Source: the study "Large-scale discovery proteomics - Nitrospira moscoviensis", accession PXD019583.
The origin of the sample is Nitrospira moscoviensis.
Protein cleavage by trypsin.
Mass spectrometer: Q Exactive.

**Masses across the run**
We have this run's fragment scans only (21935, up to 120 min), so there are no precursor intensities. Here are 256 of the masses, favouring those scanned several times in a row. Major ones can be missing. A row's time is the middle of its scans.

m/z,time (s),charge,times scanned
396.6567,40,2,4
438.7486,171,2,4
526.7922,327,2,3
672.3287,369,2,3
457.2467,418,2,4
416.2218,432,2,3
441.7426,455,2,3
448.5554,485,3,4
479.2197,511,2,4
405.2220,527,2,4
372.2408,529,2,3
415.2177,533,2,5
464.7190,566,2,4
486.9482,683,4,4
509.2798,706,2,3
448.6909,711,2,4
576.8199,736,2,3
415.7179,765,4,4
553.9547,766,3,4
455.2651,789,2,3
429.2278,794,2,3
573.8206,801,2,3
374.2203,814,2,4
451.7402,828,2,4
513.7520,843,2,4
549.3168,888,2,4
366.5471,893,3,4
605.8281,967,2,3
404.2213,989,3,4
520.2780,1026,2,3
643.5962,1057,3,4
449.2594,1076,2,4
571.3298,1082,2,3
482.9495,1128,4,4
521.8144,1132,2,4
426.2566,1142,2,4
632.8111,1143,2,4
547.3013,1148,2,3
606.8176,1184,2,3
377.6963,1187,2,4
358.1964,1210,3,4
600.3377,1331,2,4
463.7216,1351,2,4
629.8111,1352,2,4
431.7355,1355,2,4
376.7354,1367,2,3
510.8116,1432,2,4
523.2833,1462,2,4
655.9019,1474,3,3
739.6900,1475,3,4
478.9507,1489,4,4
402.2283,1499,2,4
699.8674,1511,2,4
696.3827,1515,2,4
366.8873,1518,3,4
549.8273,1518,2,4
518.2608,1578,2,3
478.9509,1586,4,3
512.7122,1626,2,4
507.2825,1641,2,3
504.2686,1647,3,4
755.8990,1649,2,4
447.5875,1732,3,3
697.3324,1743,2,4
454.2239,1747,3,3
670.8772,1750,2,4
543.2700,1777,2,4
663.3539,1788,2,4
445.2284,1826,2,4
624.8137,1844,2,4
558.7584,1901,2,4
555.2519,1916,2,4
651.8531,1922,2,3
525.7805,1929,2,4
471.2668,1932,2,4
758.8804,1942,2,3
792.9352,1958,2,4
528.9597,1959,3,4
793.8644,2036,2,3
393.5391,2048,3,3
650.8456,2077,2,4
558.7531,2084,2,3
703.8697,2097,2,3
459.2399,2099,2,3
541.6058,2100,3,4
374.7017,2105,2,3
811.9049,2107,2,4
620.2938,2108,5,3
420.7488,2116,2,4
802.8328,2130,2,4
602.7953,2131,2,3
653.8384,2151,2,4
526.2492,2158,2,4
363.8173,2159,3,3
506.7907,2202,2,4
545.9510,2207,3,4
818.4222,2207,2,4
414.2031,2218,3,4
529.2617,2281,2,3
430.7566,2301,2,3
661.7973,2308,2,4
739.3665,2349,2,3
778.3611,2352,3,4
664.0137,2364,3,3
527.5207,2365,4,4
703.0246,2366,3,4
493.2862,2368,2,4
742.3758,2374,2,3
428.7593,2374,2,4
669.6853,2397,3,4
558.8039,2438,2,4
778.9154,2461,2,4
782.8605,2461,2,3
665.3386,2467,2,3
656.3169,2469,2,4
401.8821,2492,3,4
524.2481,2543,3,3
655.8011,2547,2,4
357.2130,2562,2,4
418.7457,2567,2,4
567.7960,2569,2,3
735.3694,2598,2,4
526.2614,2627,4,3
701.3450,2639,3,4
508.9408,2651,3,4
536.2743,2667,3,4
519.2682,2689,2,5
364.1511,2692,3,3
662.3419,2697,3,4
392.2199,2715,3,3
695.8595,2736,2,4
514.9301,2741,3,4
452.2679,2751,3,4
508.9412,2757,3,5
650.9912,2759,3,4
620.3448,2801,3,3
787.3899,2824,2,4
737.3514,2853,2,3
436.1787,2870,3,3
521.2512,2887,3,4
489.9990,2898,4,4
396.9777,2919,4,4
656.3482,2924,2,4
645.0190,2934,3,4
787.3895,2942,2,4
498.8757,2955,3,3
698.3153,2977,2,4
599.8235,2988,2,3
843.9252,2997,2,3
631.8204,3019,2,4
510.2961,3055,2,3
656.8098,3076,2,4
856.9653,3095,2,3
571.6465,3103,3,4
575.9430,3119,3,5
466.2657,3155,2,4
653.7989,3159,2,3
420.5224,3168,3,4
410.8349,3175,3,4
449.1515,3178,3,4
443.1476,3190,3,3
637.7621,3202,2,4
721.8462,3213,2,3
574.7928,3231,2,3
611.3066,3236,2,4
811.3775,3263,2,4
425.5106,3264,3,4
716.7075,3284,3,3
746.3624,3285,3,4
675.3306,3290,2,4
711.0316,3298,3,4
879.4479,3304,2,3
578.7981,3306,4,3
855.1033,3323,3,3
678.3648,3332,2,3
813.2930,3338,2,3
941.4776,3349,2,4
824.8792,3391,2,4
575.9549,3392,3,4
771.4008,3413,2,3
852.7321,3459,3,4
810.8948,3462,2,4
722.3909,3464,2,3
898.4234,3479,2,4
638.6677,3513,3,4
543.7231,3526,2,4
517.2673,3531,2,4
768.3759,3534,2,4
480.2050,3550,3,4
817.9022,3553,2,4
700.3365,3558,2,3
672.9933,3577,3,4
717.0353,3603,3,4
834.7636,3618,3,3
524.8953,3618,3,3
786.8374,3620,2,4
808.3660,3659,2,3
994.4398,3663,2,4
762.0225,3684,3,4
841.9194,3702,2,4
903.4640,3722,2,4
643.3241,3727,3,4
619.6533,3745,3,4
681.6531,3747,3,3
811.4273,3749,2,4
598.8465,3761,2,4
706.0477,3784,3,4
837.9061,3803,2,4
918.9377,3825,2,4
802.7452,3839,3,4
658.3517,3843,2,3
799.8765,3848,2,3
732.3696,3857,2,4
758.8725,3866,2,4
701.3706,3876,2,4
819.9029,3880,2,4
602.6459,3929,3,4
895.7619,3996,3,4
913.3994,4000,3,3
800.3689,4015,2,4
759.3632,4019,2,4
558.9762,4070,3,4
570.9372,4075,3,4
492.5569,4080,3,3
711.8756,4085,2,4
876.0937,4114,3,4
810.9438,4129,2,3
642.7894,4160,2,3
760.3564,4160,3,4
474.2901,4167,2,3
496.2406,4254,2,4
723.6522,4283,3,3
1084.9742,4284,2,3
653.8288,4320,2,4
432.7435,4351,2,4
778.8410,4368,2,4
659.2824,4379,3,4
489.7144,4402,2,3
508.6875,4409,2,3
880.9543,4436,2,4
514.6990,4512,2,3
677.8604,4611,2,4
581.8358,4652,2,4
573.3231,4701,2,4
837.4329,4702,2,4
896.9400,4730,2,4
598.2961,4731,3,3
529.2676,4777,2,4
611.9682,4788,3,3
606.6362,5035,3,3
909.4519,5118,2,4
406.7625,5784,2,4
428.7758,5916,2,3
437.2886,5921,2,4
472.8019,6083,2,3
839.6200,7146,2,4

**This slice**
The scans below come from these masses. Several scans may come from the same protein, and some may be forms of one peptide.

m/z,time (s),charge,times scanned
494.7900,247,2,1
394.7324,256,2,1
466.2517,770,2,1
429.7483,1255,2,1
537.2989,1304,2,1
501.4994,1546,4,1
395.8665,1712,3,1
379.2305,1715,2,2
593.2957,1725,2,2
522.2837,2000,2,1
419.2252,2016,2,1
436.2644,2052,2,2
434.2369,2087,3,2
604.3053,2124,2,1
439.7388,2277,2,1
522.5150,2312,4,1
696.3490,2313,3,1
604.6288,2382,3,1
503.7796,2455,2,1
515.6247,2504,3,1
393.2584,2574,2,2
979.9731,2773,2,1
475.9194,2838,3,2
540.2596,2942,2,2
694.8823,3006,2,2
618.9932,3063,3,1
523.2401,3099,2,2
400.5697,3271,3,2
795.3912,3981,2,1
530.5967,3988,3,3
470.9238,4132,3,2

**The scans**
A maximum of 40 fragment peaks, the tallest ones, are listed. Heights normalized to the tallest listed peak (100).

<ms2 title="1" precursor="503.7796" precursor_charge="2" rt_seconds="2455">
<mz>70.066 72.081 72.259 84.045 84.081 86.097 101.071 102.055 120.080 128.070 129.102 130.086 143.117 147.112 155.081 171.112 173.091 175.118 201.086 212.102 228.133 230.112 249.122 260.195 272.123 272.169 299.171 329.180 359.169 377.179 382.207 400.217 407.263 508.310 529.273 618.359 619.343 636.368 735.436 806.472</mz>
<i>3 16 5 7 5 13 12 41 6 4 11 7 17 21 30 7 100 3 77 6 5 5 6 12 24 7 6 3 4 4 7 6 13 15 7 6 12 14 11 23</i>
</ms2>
Top hit: AEAVQTFLK (99%)
From: Proteasome subunit alpha (prcA, A0A0K2GH61)
Assigned peaks:
72.081  immonium V
84.045  immonium E-H2O
84.081  immonium K-NH3
86.097  immonium L/I
101.071  immonium Q
102.055  immonium E
120.080  immonium F
129.102  y1-H2O+
130.086  y1-NH3+
143.117  internal AV-CO
147.112  y1+
171.112  internal AV
173.091  a2+
201.086  b2+
212.102  internal QT-H2O
228.133  internal VQ
230.112  internal QT
249.122  internal TF
260.195  y2+
272.123  b3+
299.171  internal AVQ
329.180  internal VQT
359.169  internal QTF-H2O
377.179  internal QTF
400.217  internal AVQT
407.263  y3+
508.310  y4+
618.359  y5-H2O+
619.343  y5-NH3+
636.368  y5+
735.436  y6+
806.472  y7+

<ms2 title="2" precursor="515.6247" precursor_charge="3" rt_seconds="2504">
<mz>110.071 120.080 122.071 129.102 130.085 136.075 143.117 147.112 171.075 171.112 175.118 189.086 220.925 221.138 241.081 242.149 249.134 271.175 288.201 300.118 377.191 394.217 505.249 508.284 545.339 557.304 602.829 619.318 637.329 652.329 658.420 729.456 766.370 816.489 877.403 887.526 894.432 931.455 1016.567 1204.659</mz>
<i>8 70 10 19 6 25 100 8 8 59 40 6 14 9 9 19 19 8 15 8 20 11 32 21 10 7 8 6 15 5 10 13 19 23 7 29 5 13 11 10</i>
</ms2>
Top hit: AVAVSTEASAIELKR (98%)
From: 1-deoxy-D-xylulose 5-phosphate reductoisomerase (dxr, A0A0K2GA35)
Assigned peaks:
143.117  a2+
171.075  internal ST-H2O
171.112  b2+
175.118  y1+
189.086  internal ST
242.149  b3+
545.339  y4+
602.829  y11++
658.420  y5+
729.456  y6+
816.489  y7+
887.526  y8+
1016.567  y9+

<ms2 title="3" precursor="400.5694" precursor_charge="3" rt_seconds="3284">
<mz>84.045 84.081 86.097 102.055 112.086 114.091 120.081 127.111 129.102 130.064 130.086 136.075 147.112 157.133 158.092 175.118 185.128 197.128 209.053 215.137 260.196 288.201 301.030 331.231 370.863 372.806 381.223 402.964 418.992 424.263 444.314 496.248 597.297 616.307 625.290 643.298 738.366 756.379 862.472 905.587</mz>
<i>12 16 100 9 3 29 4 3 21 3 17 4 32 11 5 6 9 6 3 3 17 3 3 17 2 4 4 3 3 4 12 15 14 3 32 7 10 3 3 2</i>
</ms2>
Top hit: EIRDELLALK (95%)
From: Uncharacterized protein (NITMOv2_4135, A0A0K2GIS9)
Assigned peaks:
84.045  immonium E-H2O
84.081  immonium K-NH3
86.097  immonium L/I
102.055  a1+
112.086  immonium R-NH3
129.102  y1-H2O+
130.086  y1-NH3+
147.112  y1+
157.133  internal LA-CO
185.128  internal LA
215.137  a2+
260.196  y2+
331.231  y3+
381.223  b3-H2O+
444.314  y4+
496.248  b4-H2O+
625.290  b5-H2O+
643.298  b5+
738.366  b6-H2O+
756.379  b6+

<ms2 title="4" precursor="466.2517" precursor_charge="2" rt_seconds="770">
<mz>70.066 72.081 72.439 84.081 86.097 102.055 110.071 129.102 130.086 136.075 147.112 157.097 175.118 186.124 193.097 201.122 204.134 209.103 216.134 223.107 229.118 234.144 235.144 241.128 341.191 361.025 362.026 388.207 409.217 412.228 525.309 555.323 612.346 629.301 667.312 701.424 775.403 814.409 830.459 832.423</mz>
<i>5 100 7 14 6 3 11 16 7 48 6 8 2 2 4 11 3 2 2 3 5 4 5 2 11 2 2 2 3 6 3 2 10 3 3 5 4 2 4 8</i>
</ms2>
Top hit: VGYSLAHGK (99%)
From: Cupin type-2 domain-containing protein (NITMOv2_0859, A0A0K2G8V7)
Assigned peaks:
72.081  immonium V
84.081  immonium K-NH3
86.097  immonium L/I
110.071  immonium H
129.102  a2+
130.086  y1-NH3+
136.075  immonium Y
147.112  y1+
157.097  b2+
186.124  y2-H2O+
201.122  internal SL
204.134  y2+
209.103  internal AH
341.191  y3+
388.207  y7++
409.217  internal SLAH
412.228  y4+
525.309  y5+
612.346  y6+
775.403  y7+
814.409  y8-H2O+
832.423  y8+

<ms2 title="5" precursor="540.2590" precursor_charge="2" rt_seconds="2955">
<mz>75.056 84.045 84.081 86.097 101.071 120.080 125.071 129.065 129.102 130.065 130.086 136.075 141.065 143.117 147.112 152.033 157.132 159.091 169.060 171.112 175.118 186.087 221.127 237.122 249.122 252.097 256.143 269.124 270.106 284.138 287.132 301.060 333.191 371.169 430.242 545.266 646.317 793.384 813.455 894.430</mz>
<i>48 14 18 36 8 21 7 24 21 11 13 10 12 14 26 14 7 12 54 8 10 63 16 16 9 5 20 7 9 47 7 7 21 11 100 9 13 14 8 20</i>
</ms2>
Top hit: GQTFTDPWK (99%)
From: Pyruvate:ferredoxin oxidoreductase alpha subunit (porA, A0A0K2G8Q9)
Assigned peaks:
84.045  immonium Q-NH3
84.081  immonium K-NH3
101.071  immonium Q
120.080  immonium F
129.102  y1-H2O+
130.086  y1-NH3+
147.112  y1+
159.091  immonium W
169.060  b2-NH3+
186.087  b2+
221.127  internal TF-CO
249.122  internal TF
256.143  internal PW-CO
269.124  b3-H2O+
270.106  b3-NH3+
284.138  internal PW
287.132  b3+
333.191  y2+
430.242  y3+
545.266  y4+
646.317  y5+
793.384  y6+
894.430  y7+

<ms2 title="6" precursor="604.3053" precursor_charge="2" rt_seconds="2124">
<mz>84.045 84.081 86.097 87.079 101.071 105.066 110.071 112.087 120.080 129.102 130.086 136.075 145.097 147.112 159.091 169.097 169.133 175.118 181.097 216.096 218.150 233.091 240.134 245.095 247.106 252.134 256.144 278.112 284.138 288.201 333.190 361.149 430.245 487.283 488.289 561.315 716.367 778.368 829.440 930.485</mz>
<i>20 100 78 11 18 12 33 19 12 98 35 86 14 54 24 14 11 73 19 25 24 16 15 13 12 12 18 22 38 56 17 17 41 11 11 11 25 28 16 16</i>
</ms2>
Compared with scan 5, the neutral mass is about 128.09 Da heavier. Recurring here: scan 5's y1+, y2+ and y3+.
Top hit: KGQTFTDPWK (90%)
From: Pyruvate:ferredoxin oxidoreductase alpha subunit (porA, A0A0K2G8Q9)
Assigned peaks:
84.045  immonium Q-NH3
84.081  immonium K-NH3
101.071  immonium Q
120.080  immonium F
129.102  y1-H2O+
130.086  y1-NH3+
147.112  y1+
159.091  immonium W
169.097  b2-NH3+
333.190  y2+
430.245  y3+
778.368  b7+

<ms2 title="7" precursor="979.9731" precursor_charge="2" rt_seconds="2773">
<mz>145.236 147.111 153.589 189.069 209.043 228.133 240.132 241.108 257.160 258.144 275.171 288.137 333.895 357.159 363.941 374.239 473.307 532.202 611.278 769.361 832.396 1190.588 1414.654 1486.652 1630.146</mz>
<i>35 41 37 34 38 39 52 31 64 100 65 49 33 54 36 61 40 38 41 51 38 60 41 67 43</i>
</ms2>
Top hit: MGVSVASHSSALDEDVVQK (99%)
From: Translation initiation factor IF-2 (infB, A0A0K2GJQ7)
Assigned peaks:
147.111  y1+
189.069  b2+
228.133  internal VQ
257.160  y2-H2O+
258.144  y2-NH3+
275.171  y2+
288.137  b3+
357.159  b4-H2O+
374.239  y3+
473.307  y4+
769.361  b8+
832.396  y7+
1190.588  y11+
1414.654  y13+
1486.652  b15+

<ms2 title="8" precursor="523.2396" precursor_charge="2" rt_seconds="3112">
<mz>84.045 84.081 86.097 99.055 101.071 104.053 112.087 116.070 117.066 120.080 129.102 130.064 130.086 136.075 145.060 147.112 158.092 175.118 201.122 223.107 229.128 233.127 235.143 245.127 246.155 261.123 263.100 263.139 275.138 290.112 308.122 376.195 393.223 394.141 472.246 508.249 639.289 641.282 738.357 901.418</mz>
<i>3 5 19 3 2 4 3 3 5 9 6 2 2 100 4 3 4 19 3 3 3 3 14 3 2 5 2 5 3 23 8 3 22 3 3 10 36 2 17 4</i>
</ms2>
Top hit: GSYVMDFAR (99%)
From: Elongation factor G (fusA, A0A0K2GC98)
Assigned peaks:
104.053  immonium M
112.087  immonium R-NH3
117.066  a2+
120.080  immonium F
136.075  immonium Y
145.060  b2+
158.092  y1-NH3+
175.118  y1+
229.128  y2-NH3+
235.143  internal YV-CO
246.155  y2+
263.100  internal DF
263.139  internal YV
290.112  b3-H2O+
308.122  b3+
376.195  y3-NH3+
393.223  y3+
394.141  internal MDF
508.249  y4+
639.289  y5+
738.357  y6+
901.418  y7+

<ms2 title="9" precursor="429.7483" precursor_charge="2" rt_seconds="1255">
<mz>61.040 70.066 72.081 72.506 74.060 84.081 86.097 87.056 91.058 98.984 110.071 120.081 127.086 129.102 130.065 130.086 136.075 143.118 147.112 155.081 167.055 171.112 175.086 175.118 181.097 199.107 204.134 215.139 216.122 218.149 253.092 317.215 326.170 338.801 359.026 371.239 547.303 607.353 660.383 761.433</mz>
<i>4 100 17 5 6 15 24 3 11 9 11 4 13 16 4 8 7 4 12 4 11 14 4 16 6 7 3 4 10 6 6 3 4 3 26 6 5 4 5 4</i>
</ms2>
Top hit: PTLTEVAK (99%)
From: Putative isocitrate dehydrogenase (NADP) (NITMOv2_2966, A0A0K2GEJ0)
Assigned peaks:
70.066  immonium P
72.081  immonium V
74.060  immonium T
84.081  immonium K-NH3
86.097  immonium L/I
129.102  y1-H2O+
130.086  y1-NH3+
147.112  y1+
171.112  a2+
181.097  b2-H2O+
199.107  b2+
215.139  internal TL
218.149  y2+
317.215  y3+
547.303  y5+
660.383  y6+
761.433  y7+

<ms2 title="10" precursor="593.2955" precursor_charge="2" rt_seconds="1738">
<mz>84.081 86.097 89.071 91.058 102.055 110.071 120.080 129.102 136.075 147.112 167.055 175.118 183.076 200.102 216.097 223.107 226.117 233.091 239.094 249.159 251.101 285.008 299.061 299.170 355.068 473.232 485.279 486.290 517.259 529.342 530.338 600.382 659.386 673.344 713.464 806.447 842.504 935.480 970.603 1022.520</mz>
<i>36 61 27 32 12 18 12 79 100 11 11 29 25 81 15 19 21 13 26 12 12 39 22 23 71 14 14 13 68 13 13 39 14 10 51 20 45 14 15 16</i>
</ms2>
Top hit: YSEFENLRK (99%)
From: Proteasome subunit alpha (prcA, A0A0K2GH61)
Assigned peaks:
84.081  immonium K-NH3
86.097  immonium L/I
102.055  immonium E
120.080  immonium F
129.102  y1-H2O+
136.075  immonium Y
147.112  y1+
223.107  a2+
233.091  b2-H2O+
251.101  b2+
530.338  y4+
659.386  y5+
806.447  y6+
935.480  y7+
1022.520  y8+

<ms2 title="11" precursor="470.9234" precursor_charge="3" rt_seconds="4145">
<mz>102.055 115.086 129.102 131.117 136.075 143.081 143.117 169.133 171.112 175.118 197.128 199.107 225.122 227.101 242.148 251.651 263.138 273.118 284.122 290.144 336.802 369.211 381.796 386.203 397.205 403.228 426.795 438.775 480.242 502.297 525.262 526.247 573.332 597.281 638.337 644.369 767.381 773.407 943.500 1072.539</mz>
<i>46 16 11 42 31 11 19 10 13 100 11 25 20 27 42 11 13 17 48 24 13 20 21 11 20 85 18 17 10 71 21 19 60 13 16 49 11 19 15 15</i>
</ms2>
Top hit: LQPEGLEAAVLDR (99%)
From: Proteasome subunit alpha (prcA, A0A0K2GH61)
Assigned peaks:
102.055  immonium E
115.086  internal AA-CO
143.081  internal AA
143.117  internal GL-CO
171.112  internal GL
175.118  y1+
199.107  internal PE-CO
225.122  b2-NH3+
227.101  internal PE
242.148  b2+
251.651  y4++
273.118  y2-NH3+
284.122  internal PEG
290.144  y2+
386.203  y3-NH3+
397.205  internal PEGL
403.228  y3+
502.297  y4+
525.262  b5+
526.247  internal PEGLE
573.332  y5+
597.281  internal PEGLEA
644.369  y6+
767.381  b7+
773.407  y7+

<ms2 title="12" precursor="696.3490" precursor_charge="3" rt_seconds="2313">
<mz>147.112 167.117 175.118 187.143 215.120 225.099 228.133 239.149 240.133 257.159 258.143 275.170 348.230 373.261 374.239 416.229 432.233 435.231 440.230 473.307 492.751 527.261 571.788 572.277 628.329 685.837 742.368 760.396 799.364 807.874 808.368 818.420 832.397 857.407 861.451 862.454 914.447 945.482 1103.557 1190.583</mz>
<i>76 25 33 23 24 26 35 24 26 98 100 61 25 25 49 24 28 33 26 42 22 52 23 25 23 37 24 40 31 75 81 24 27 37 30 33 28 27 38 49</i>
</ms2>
Relative to scan 7, this peptide measures about 128.09 Da heavier. The peaks in common include that scan's y1+, y2+, y3+, y4+, y7+ and y11+. Moved by the same mass: scan 7's b3+ to 416.229 (b4+ here).
Top hit: KMGVSVASHSSALDEDVVQK (99%)
From: Translation initiation factor IF-2 (infB, A0A0K2GJQ7)
Assigned peaks:
147.112  y1+
225.099  internal SH
228.133  internal VQ
257.159  y2-H2O+
258.143  y2-NH3+
275.170  y2+
374.239  y3+
416.229  b4+
440.230  b9-H2O++
473.307  y4+
492.751  b10++
527.261  b11-H2O++
571.788  b12++
628.329  b13++
685.837  b14++
760.396  b8+
799.364  b16-NH3++
807.874  b16++
808.368  b16++ M+1
832.397  y7+
857.407  b17++
914.447  y18++
945.482  y8+
1103.557  y10+
1190.583  y11+

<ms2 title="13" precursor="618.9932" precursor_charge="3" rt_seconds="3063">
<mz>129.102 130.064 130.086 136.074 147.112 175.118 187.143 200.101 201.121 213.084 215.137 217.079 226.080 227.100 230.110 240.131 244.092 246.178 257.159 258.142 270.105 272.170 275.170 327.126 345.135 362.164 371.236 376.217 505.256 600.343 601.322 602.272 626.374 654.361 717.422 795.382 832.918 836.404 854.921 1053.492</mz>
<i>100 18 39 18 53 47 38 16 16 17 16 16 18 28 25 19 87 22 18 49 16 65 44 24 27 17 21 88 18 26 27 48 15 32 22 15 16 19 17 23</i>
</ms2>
Top hit: TLRPWPEEEIREATK (99%)
From: Pyruvate:ferredoxin oxidoreductase alpha subunit (porA, A0A0K2G8Q9)
Assigned peaks:
129.102  y1-H2O+
130.086  y1-NH3+
147.112  y1+
187.143  a2+
215.137  b2+
371.236  b3+
376.217  b6++
505.256  b8++
626.374  a5+
654.361  b5+
717.422  y6+
854.921  b14++

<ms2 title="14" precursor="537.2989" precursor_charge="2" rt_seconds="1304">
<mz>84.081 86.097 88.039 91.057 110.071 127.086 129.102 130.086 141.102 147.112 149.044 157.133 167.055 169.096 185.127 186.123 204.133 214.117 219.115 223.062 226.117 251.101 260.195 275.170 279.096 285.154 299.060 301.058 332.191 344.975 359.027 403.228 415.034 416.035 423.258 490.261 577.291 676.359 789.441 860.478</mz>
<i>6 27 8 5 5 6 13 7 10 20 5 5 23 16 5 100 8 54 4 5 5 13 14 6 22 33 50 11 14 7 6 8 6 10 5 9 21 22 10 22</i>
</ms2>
Top hit: NVAIVSSAGAGK (99%)
From: Elongation factor G (fusA, A0A0K2GC98)
Assigned peaks:
84.081  immonium K-NH3
86.097  immonium L/I
129.102  y1-H2O+
130.086  y1-NH3+
147.112  y1+
157.133  internal AI-CO
185.127  internal AI
186.123  a2+
204.133  y2+
214.117  b2+
275.170  y3+
285.154  b3+
332.191  y4+
403.228  y5+
490.261  y6+
577.291  y7+
676.359  y8+
789.441  y9+
860.478  y10+

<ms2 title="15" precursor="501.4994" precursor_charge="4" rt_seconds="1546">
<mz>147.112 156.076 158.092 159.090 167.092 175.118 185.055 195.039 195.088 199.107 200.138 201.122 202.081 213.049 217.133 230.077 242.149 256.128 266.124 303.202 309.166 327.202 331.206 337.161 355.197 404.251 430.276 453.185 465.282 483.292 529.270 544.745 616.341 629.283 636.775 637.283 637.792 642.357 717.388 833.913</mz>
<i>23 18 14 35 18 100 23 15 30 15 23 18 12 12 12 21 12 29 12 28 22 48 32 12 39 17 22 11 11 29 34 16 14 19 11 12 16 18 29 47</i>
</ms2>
Top hit: AAGHPFEGRHPETGEVGVR (90%)
From: Elongation factor G (fusA, A0A0K2GC98)
Assigned peaks:
158.092  y1-NH3+
175.118  y1+
266.124  internal AGH
309.166  a4+
331.206  y3+
337.161  b4+
430.276  y4+
616.341  y6+
717.388  y7+
833.913  y15++

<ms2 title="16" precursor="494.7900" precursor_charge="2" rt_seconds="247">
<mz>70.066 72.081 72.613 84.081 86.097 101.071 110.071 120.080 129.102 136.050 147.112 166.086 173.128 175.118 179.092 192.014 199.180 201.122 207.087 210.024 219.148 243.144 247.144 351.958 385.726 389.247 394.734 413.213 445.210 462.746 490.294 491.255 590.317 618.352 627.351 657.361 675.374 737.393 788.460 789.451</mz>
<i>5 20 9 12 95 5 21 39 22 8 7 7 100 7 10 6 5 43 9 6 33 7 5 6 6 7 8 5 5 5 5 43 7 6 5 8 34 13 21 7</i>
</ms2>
Top hit: SLIGTQNKK (99%)
From: Pyruvate:ferredoxin oxidoreductase alpha subunit (porA, A0A0K2G8Q9)
Assigned peaks:
84.081  immonium K-NH3
86.097  immonium L/I
101.071  immonium Q
129.102  y1-H2O+
147.112  y1+
173.128  a2+
201.122  b2+
243.144  internal NK
385.726  y7-H2O++
389.247  y3+
394.734  y7++
618.352  y5+
657.361  y6-H2O+
675.374  y6+
788.460  y7+

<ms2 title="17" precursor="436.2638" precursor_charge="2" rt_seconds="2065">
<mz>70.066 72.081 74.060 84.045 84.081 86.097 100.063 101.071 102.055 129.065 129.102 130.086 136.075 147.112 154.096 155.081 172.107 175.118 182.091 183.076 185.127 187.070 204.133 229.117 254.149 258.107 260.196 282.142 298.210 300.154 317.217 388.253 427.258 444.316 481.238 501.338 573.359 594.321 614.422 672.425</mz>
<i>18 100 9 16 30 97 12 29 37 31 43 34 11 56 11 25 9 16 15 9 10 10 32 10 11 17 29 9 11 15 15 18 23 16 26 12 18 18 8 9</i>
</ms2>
Top hit: AGEIIAIGK (99%)
From: Elongation factor G (fusA, A0A0K2GC98)
Assigned peaks:
84.045  immonium E-H2O
84.081  immonium K-NH3
86.097  immonium L/I
101.071  a2+
102.055  immonium E
129.065  b2+
129.102  y1-H2O+
130.086  y1-NH3+
147.112  y1+
185.127  internal IA
187.070  internal GE
204.133  y2+
258.107  b3+
282.142  internal GEI-H2O
298.210  internal IIA
300.154  internal GEI
317.217  y3+
388.253  y4+
427.258  precursor-H2O++
501.338  y5+
614.422  y6+

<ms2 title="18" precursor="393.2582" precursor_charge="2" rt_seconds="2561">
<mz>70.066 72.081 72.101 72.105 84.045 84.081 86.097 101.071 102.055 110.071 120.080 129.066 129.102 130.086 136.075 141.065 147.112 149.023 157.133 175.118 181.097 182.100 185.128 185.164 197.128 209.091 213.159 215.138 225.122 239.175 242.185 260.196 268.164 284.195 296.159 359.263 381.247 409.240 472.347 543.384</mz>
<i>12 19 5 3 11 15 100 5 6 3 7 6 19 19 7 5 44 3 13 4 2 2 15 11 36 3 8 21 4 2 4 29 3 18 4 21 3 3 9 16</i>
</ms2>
Top hit: ELALVIK (99%)
From: Translation initiation factor IF-2 (infB, A0A0K2GJQ7)
Assigned peaks:
72.081  immonium V
84.045  immonium E-H2O
84.081  immonium K-NH3
86.097  immonium L/I
102.055  a1+
129.102  y1-H2O+
130.086  y1-NH3+
147.112  y1+
157.133  internal LA-CO
185.128  internal LA
185.164  internal LV-CO
213.159  internal LV
215.138  a2+
225.122  b2-H2O+
242.185  y2-H2O+
260.196  y2+
284.195  internal ALV
296.159  b3-H2O+
359.263  y3+
409.240  b4-H2O+
472.347  y4+
543.384  y5+

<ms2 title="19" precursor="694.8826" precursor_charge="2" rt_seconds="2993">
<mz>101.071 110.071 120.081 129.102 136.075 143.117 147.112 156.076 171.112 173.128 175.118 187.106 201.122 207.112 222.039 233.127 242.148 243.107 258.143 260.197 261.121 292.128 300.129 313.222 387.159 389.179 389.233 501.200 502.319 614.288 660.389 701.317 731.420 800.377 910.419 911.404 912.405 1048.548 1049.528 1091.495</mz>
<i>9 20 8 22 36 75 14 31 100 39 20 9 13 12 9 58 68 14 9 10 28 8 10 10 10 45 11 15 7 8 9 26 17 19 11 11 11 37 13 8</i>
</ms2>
Against scan 2, the neutral mass is about 156.10 Da lighter. Shared peaks include scan 2's b2+ and b3+. Shifted by that mass: that scan's y4+ to 389.233 (y3+ here), y5+ to 502.319 (y4+ here), y7+ to 660.389 (y6+ here), y8+ to 731.420 (y7+ here).
Top hit: AVAVSTEASAIELK (99%)
From: 1-deoxy-D-xylulose 5-phosphate reductoisomerase (dxr, A0A0K2GA35)
Assigned peaks:
129.102  y1-H2O+
143.117  a2+
147.112  y1+
171.112  b2+
242.148  b3+
258.143  internal AVS
260.197  y2+
389.233  y3+
502.319  y4+
660.389  y6+
731.420  y7+
1048.548  y10+

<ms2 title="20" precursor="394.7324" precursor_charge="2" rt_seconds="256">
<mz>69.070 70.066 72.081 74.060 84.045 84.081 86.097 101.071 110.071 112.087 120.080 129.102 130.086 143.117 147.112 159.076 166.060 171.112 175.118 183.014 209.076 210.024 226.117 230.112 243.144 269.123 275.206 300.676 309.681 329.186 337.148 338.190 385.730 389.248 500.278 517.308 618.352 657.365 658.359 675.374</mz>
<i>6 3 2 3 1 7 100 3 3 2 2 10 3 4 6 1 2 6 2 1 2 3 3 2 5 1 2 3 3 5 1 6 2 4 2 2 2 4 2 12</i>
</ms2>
Against scan 16, the neutral mass is about 200.12 Da lighter. The peaks in common include that scan's y1+, y3+, y5+ and y6+.
Top hit: IGTQNKK (99%)
From: Pyruvate:ferredoxin oxidoreductase alpha subunit (porA, A0A0K2G8Q9)
Assigned peaks:
74.060  immonium T
84.045  immonium Q-NH3
84.081  immonium K-NH3
86.097  immonium L/I
101.071  immonium Q
129.102  y1-H2O+
130.086  y1-NH3+
143.117  a2+
147.112  y1+
159.076  internal GT
171.112  b2+
230.112  internal TQ
243.144  internal NK
275.206  y2+
300.676  y5-H2O++
309.681  y5++
329.186  y6-H2O++
338.190  y6++
385.730  precursor-H2O++
389.248  y3+
500.278  y4-NH3+
517.308  y4+
618.352  y5+
657.365  y6-H2O+
675.374  y6+

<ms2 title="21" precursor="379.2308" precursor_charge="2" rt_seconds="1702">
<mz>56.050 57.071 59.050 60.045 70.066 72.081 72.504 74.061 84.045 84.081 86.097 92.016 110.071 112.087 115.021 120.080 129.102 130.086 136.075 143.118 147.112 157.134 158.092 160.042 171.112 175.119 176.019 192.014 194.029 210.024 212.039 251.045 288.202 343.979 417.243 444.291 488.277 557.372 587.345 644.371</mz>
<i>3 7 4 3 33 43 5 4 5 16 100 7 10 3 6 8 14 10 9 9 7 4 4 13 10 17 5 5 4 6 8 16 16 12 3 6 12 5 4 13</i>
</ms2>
Top hit: LGVAEIR (99%)
From: Proteasome subunit alpha (prcA, A0A0K2GH61)
Assigned peaks:
72.081  immonium V
84.045  immonium E-H2O
86.097  immonium L/I
112.087  immonium R-NH3
143.118  a2+
158.092  y1-NH3+
171.112  b2+
175.119  y1+
288.202  y2+
417.243  y3+
488.277  y4+
587.345  y5+
644.371  y6+

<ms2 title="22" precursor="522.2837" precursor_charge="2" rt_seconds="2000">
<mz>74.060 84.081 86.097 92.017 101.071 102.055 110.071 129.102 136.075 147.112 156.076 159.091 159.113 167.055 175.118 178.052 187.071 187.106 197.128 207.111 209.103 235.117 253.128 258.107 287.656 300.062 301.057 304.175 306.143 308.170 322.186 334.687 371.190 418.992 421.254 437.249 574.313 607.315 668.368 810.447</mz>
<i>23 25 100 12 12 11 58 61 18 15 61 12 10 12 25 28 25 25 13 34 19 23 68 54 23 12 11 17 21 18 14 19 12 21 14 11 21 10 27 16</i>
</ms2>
Top hit: ADALVHALPH (99%)
From: 1-deoxy-D-xylulose 5-phosphate reductoisomerase (dxr, A0A0K2GA35)
Assigned peaks:
86.097  immonium L/I
110.071  immonium H
156.076  y1+
187.071  b2+
209.103  internal HA
235.117  y2-H2O+
253.128  y2+
258.107  b3+
287.656  y5++
308.170  internal VHA
322.186  internal HAL
371.190  b4+
421.254  internal ALVH
437.249  y4+
574.313  y5+
607.315  b6+

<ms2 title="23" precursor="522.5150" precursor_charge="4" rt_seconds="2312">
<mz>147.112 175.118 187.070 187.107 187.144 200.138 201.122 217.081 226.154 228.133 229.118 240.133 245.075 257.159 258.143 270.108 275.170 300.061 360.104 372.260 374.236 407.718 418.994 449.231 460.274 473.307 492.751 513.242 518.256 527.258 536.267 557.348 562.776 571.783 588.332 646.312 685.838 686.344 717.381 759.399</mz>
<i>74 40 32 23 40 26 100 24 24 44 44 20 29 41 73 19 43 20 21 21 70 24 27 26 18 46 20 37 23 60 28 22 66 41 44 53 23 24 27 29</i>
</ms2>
Same neutral mass as scan 12, in a different charge state and at about the same time. Recurring here: that scan's b10++, b12++, b14++, y1+, y2+, y3+ and y4+.
Top hit: KMGVSVASHSSALDEDVVQK (99%)
From: Translation initiation factor IF-2 (infB, A0A0K2GJQ7)
Assigned peaks:
147.112  y1+
187.107  internal VS
200.138  internal VQ-CO
201.122  internal LD-CO
217.081  internal DE-CO
228.133  internal VQ
229.118  internal LD
245.075  internal DE
257.159  y2-H2O+
258.143  y2-NH3+
275.170  y2+
360.104  internal DED
374.236  y3+
449.231  b9++
473.307  y4+
492.751  b10++
518.256  precursor-NH3++++
527.258  b11-H2O++
536.267  b11++
562.776  b12-H2O++
571.783  b12++
588.332  y5+
685.838  b14++
686.344  b14++ M+1
717.381  y6+

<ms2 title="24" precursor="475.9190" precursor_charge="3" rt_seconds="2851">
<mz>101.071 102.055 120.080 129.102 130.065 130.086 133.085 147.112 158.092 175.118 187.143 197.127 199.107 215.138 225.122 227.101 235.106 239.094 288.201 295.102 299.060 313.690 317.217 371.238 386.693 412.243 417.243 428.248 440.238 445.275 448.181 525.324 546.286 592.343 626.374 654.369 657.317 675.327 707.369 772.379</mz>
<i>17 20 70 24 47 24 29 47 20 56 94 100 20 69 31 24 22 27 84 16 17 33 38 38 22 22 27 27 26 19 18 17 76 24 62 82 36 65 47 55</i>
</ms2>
Against scan 13, the neutral mass is about 429.22 Da lighter. Shared peaks include that scan's b2+, b3+ and b5+. Moved by the same mass: that scan's y6+ to 288.201 (y2+ here).
Top hit: TLRPWPEEEIR (99%)
From: Pyruvate:ferredoxin oxidoreductase alpha subunit (porA, A0A0K2G8Q9)
Assigned peaks:
102.055  immonium E
158.092  y1-NH3+
175.118  y1+
187.143  a2+
197.127  b2-H2O+
199.107  internal PE-CO
215.138  b2+
227.101  internal PE
288.201  y2+
371.238  b3+
386.693  y6++
417.243  y3+
440.238  internal RPW
546.286  y4+
626.374  a5+
654.369  b5+
657.317  y5-H2O+
675.327  y5+
772.379  y6+

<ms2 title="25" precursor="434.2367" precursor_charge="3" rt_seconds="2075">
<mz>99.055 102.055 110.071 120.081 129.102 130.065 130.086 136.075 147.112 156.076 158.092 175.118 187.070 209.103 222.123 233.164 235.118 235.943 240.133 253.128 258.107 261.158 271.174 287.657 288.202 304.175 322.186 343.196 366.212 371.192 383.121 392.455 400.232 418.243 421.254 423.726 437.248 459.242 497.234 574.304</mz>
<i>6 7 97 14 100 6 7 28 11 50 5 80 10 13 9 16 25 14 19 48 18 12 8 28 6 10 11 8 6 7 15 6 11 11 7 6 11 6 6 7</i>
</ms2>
Relative to scan 22, the neutral mass is about 257.14 Da heavier. Shared peaks include scan 22's y1+, y2+, y4+, y5+ and y5++.
Top hit: EKADALVHALPH (90%)
From: 1-deoxy-D-xylulose 5-phosphate reductoisomerase (dxr, A0A0K2GA35)
Assigned peaks:
102.055  a1+
110.071  immonium H
156.076  y1+
235.118  y2-H2O+
240.133  b2-H2O+
253.128  y2+
258.107  internal ADA
287.657  y5++
322.186  internal HAL
366.212  y3+
371.192  internal ADAL
421.254  internal ALVH
423.726  b8-H2O++
437.248  y4+
459.242  b9-H2O++
497.234  b5-H2O+
574.304  y5+

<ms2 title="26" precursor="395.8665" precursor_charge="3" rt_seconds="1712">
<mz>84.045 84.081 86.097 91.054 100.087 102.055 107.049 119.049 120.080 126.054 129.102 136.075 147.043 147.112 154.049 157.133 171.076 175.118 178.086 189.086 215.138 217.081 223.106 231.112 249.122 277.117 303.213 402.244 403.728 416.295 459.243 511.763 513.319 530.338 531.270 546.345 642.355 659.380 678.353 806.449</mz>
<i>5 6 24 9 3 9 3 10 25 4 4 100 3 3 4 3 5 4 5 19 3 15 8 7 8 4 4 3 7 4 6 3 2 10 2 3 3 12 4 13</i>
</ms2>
Same neutral mass as scan 10, in a different charge state and at about the same time. Shared peaks include that scan's y1+, y4+, y5+ and y6+.
Top hit: YSEFENLRK (99%)
From: Proteasome subunit alpha (prcA, A0A0K2GH61)
Assigned peaks:
84.045  immonium E-H2O
84.081  immonium K-NH3
86.097  immonium L/I
102.055  immonium E
120.080  immonium F
129.102  y1-H2O+
136.075  immonium Y
147.112  y1+
189.086  internal SE-CO
217.081  internal SE
223.106  a2+
249.122  internal EF-CO
277.117  internal EF
303.213  y2+
403.728  y6++
416.295  y3+
459.243  y7-H2O++
511.763  y8++
530.338  y4+
642.355  y5-NH3+
659.380  y5+
806.449  y6+

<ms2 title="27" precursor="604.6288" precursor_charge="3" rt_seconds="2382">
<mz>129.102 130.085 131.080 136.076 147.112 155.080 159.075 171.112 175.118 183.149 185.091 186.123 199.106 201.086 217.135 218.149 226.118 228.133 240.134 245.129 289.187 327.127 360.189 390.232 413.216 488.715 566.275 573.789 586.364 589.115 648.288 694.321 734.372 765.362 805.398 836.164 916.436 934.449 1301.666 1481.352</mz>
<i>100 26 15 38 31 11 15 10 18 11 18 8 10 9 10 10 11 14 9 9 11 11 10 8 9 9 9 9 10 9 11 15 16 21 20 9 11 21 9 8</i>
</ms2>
Top hit: KSMAFEAIEAESQKDK (90%)
From: Translation initiation factor IF-2 (infB, A0A0K2GJQ7)
Assigned peaks:
129.102  y1-H2O+
130.085  y1-NH3+
147.112  y1+
199.106  b2-NH3+
390.232  y3+
694.321  b6+
734.372  y6+
765.362  b7+
805.398  y7+
916.436  y8-H2O+
934.449  y8+

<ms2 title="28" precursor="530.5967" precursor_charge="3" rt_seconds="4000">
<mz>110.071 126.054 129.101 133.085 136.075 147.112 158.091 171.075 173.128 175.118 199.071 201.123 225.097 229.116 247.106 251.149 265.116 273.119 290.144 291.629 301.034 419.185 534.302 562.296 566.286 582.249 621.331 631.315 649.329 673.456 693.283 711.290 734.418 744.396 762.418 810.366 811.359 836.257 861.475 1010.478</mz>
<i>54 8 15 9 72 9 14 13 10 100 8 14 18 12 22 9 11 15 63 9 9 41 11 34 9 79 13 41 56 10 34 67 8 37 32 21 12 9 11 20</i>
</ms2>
Top hit: ESIIHSLVEYEDR (99%)
From: 1-deoxy-D-xylulose 5-phosphate reductoisomerase (dxr, A0A0K2GA35)
Assigned peaks:
110.071  immonium H
136.075  immonium Y
158.091  y1-NH3+
173.128  internal SI-CO
175.118  y1+
199.071  b2-H2O+
201.123  internal SI
225.097  internal HS
229.116  internal VE
251.149  internal IH
273.119  y2-NH3+
290.144  y2+
291.629  y4++
419.185  y3+
562.296  b5-H2O+
582.249  y4+
649.329  b6-H2O+
693.283  y5-H2O+
711.290  y5+
762.418  b7-H2O+
810.366  y6+
861.475  b8-H2O+
1010.478  y8+

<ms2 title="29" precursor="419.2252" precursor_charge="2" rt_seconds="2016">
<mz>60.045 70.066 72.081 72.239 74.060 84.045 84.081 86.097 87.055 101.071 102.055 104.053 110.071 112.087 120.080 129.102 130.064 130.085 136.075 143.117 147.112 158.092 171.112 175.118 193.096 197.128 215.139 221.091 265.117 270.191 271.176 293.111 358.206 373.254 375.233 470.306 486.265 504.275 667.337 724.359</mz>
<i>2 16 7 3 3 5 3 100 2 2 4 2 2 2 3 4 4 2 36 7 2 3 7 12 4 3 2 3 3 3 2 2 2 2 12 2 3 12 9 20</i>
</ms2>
Top hit: LGYESLR (99%)
From: 1-deoxy-D-xylulose 5-phosphate reductoisomerase (dxr, A0A0K2GA35)
Assigned peaks:
60.045  immonium S
84.045  immonium E-H2O
86.097  immonium L/I
102.055  immonium E
112.087  immonium R-NH3
136.075  immonium Y
143.117  a2+
158.092  y1-NH3+
171.112  b2+
175.118  y1+
193.096  internal GY-CO
221.091  internal GY
265.117  internal YE-CO
270.191  y2-H2O+
271.176  y2-NH3+
293.111  internal YE
358.206  y3-NH3+
375.233  y3+
486.265  y4-H2O+
504.275  y4+
667.337  y5+
724.359  y6+

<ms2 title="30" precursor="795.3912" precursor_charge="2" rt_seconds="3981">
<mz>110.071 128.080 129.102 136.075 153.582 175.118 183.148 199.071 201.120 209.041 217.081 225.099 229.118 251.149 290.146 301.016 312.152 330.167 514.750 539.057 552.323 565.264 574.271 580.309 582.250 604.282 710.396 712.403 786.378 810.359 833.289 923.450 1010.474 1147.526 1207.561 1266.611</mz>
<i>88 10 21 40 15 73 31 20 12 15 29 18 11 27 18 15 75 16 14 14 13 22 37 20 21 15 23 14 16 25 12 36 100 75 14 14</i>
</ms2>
The same neutral mass as scan 28, at another charge and at about the same time. The peaks in common include scan 28's y1+, y2+, y4+, y6+ and y8+.
Top hit: ESIIHSLVEYEDR (99%)
From: 1-deoxy-D-xylulose 5-phosphate reductoisomerase (dxr, A0A0K2GA35)
Assigned peaks:
110.071  immonium H
136.075  immonium Y
175.118  y1+
199.071  b2-H2O+
217.081  b2+
225.099  internal HS
229.118  internal VE
251.149  internal IH
290.146  y2+
312.152  b3-H2O+
330.167  b3+
565.264  y9-H2O++
574.271  y9++
580.309  b5+
582.250  y4+
786.378  precursor-H2O++
810.359  y6+
923.450  y7+
1010.474  y8+
1147.526  y9+

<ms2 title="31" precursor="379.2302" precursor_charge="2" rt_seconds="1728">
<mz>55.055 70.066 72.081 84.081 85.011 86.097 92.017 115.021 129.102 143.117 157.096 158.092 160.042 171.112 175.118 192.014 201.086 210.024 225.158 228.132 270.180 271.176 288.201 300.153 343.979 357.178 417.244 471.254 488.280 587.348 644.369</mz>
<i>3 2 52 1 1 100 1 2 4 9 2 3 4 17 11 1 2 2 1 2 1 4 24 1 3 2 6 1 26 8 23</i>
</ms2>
Same precursor as scan 21 and at about the same time. The peaks in common include that scan's b2+, y1+, y2+, y3+, y4+, y5+ and y6+.
Top hit: LGVAEIR (99%)
From: Proteasome subunit alpha (prcA, A0A0K2GH61)
Assigned peaks:
72.081  immonium V
86.097  immonium L/I
129.102  internal GV-CO
143.117  a2+
157.096  internal GV
158.092  y1-NH3+
171.112  b2+
175.118  y1+
201.086  internal AE
228.132  internal GVA
270.180  b3+
271.176  y2-NH3+
288.201  y2+
300.153  internal VAE
357.178  internal GVAE
417.244  y3+
471.254  y4-NH3+
488.280  y4+
587.348  y5+
644.369  y6+

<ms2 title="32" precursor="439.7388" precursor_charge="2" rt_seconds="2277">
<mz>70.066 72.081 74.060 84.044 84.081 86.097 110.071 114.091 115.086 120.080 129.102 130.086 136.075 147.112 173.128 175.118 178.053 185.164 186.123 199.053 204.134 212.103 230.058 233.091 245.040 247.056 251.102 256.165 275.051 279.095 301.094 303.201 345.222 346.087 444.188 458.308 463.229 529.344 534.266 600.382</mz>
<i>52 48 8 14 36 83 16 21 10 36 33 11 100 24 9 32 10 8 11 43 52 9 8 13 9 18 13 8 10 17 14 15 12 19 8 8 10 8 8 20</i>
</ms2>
Top hit: YDAALLGR (99%)
From: Putative Proline iminopeptidase (NITMOv2_3217, A0A0K2GFI6)
Assigned peaks:
86.097  immonium L/I
136.075  immonium Y
175.118  y1+
251.102  a2+
256.165  internal AAL
279.095  b2+
345.222  y3+
458.308  y4+
529.344  y5+
600.382  y6+

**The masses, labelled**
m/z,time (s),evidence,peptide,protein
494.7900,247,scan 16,SLIGTQNKK,porA
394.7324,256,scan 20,IGTQNKK,porA
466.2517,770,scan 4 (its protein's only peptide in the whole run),VGYSLAHGK,Cupin type-2 domain-containing protein (A0A0K2G8V7) (rests on one peptide)
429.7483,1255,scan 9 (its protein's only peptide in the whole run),PTLTEVAK,Putative isocitrate dehydrogenase (NADP) (A0A0K2GEJ0) (rests on one peptide)
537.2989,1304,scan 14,NVAIVSSAGAGK,fusA
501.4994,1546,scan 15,AAGHPFEGRHPETGEVGVR,fusA
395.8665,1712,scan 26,YSEFENLRK,prcA
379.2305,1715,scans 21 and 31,LGVAEIR,prcA
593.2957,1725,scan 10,YSEFENLRK,prcA
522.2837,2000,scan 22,ADALVHALPH,dxr
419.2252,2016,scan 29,LGYESLR,dxr
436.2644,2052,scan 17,AGEIIAIGK,fusA
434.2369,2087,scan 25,EKADALVHALPH,dxr
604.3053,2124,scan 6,KGQTFTDPWK,porA
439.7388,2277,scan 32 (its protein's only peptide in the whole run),YDAALLGR,Putative Proline iminopeptidase (A0A0K2GFI6) (rests on one peptide)
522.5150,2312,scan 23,KMGVSVASHSSALDEDVVQK,infB
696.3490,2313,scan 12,KMGVSVASHSSALDEDVVQK,infB
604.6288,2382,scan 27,KSMAFEAIEAESQKDK,infB
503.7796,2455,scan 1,AEAVQTFLK,prcA
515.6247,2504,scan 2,AVAVSTEASAIELKR,dxr
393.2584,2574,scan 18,ELALVIK,infB
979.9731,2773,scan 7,MGVSVASHSSALDEDVVQK,infB
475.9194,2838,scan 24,TLRPWPEEEIR,porA
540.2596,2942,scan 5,GQTFTDPWK,porA
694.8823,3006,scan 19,AVAVSTEASAIELK,dxr
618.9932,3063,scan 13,TLRPWPEEEIREATK,porA
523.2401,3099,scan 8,GSYVMDFAR,fusA
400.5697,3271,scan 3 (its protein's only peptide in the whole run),EIRDELLALK,Uncharacterized protein (A0A0K2GIS9) (rests on one peptide)
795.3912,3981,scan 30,ESIIHSLVEYEDR,dxr
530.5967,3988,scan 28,ESIIHSLVEYEDR,dxr
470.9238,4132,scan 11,LQPEGLEAAVLDR,prcA

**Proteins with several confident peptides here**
- Scans 1, 10, 11, 21, 26 and 31: 4 peptides of Proteasome subunit alpha (prcA, A0A0K2GH61). These scans cover residues 70-78, 160-168, 197-209 and 219-225 of its 231 residues.
- Scans 2, 19, 22, 25, 28, 29 and 30: 6 peptides of 1-deoxy-D-xylulose 5-phosphate reductoisomerase (dxr, A0A0K2GA35). These scans cover residues 53-67, 241-253, 308-314 and 375-386 of its 386 residues.
- Scans 5, 6, 13, 16, 20 and 24: 6 peptides of Pyruvate:ferredoxin oxidoreductase alpha subunit (porA, A0A0K2G8Q9). These scans cover residues 6-23 and 322-336 of its 403 residues.
- Scans 7, 12, 18, 23 and 27: 4 peptides of Translation initiation factor IF-2 (infB, A0A0K2GJQ7). These scans cover residues 23-42, 182-197 and 636-642 of its 838 residues.
- Scans 8, 14, 15 and 17: 4 peptides of Elongation factor G (fusA, A0A0K2GC98). These scans cover residues 11-22, 283-301, 371-379 and 666-674 of its 700 residues.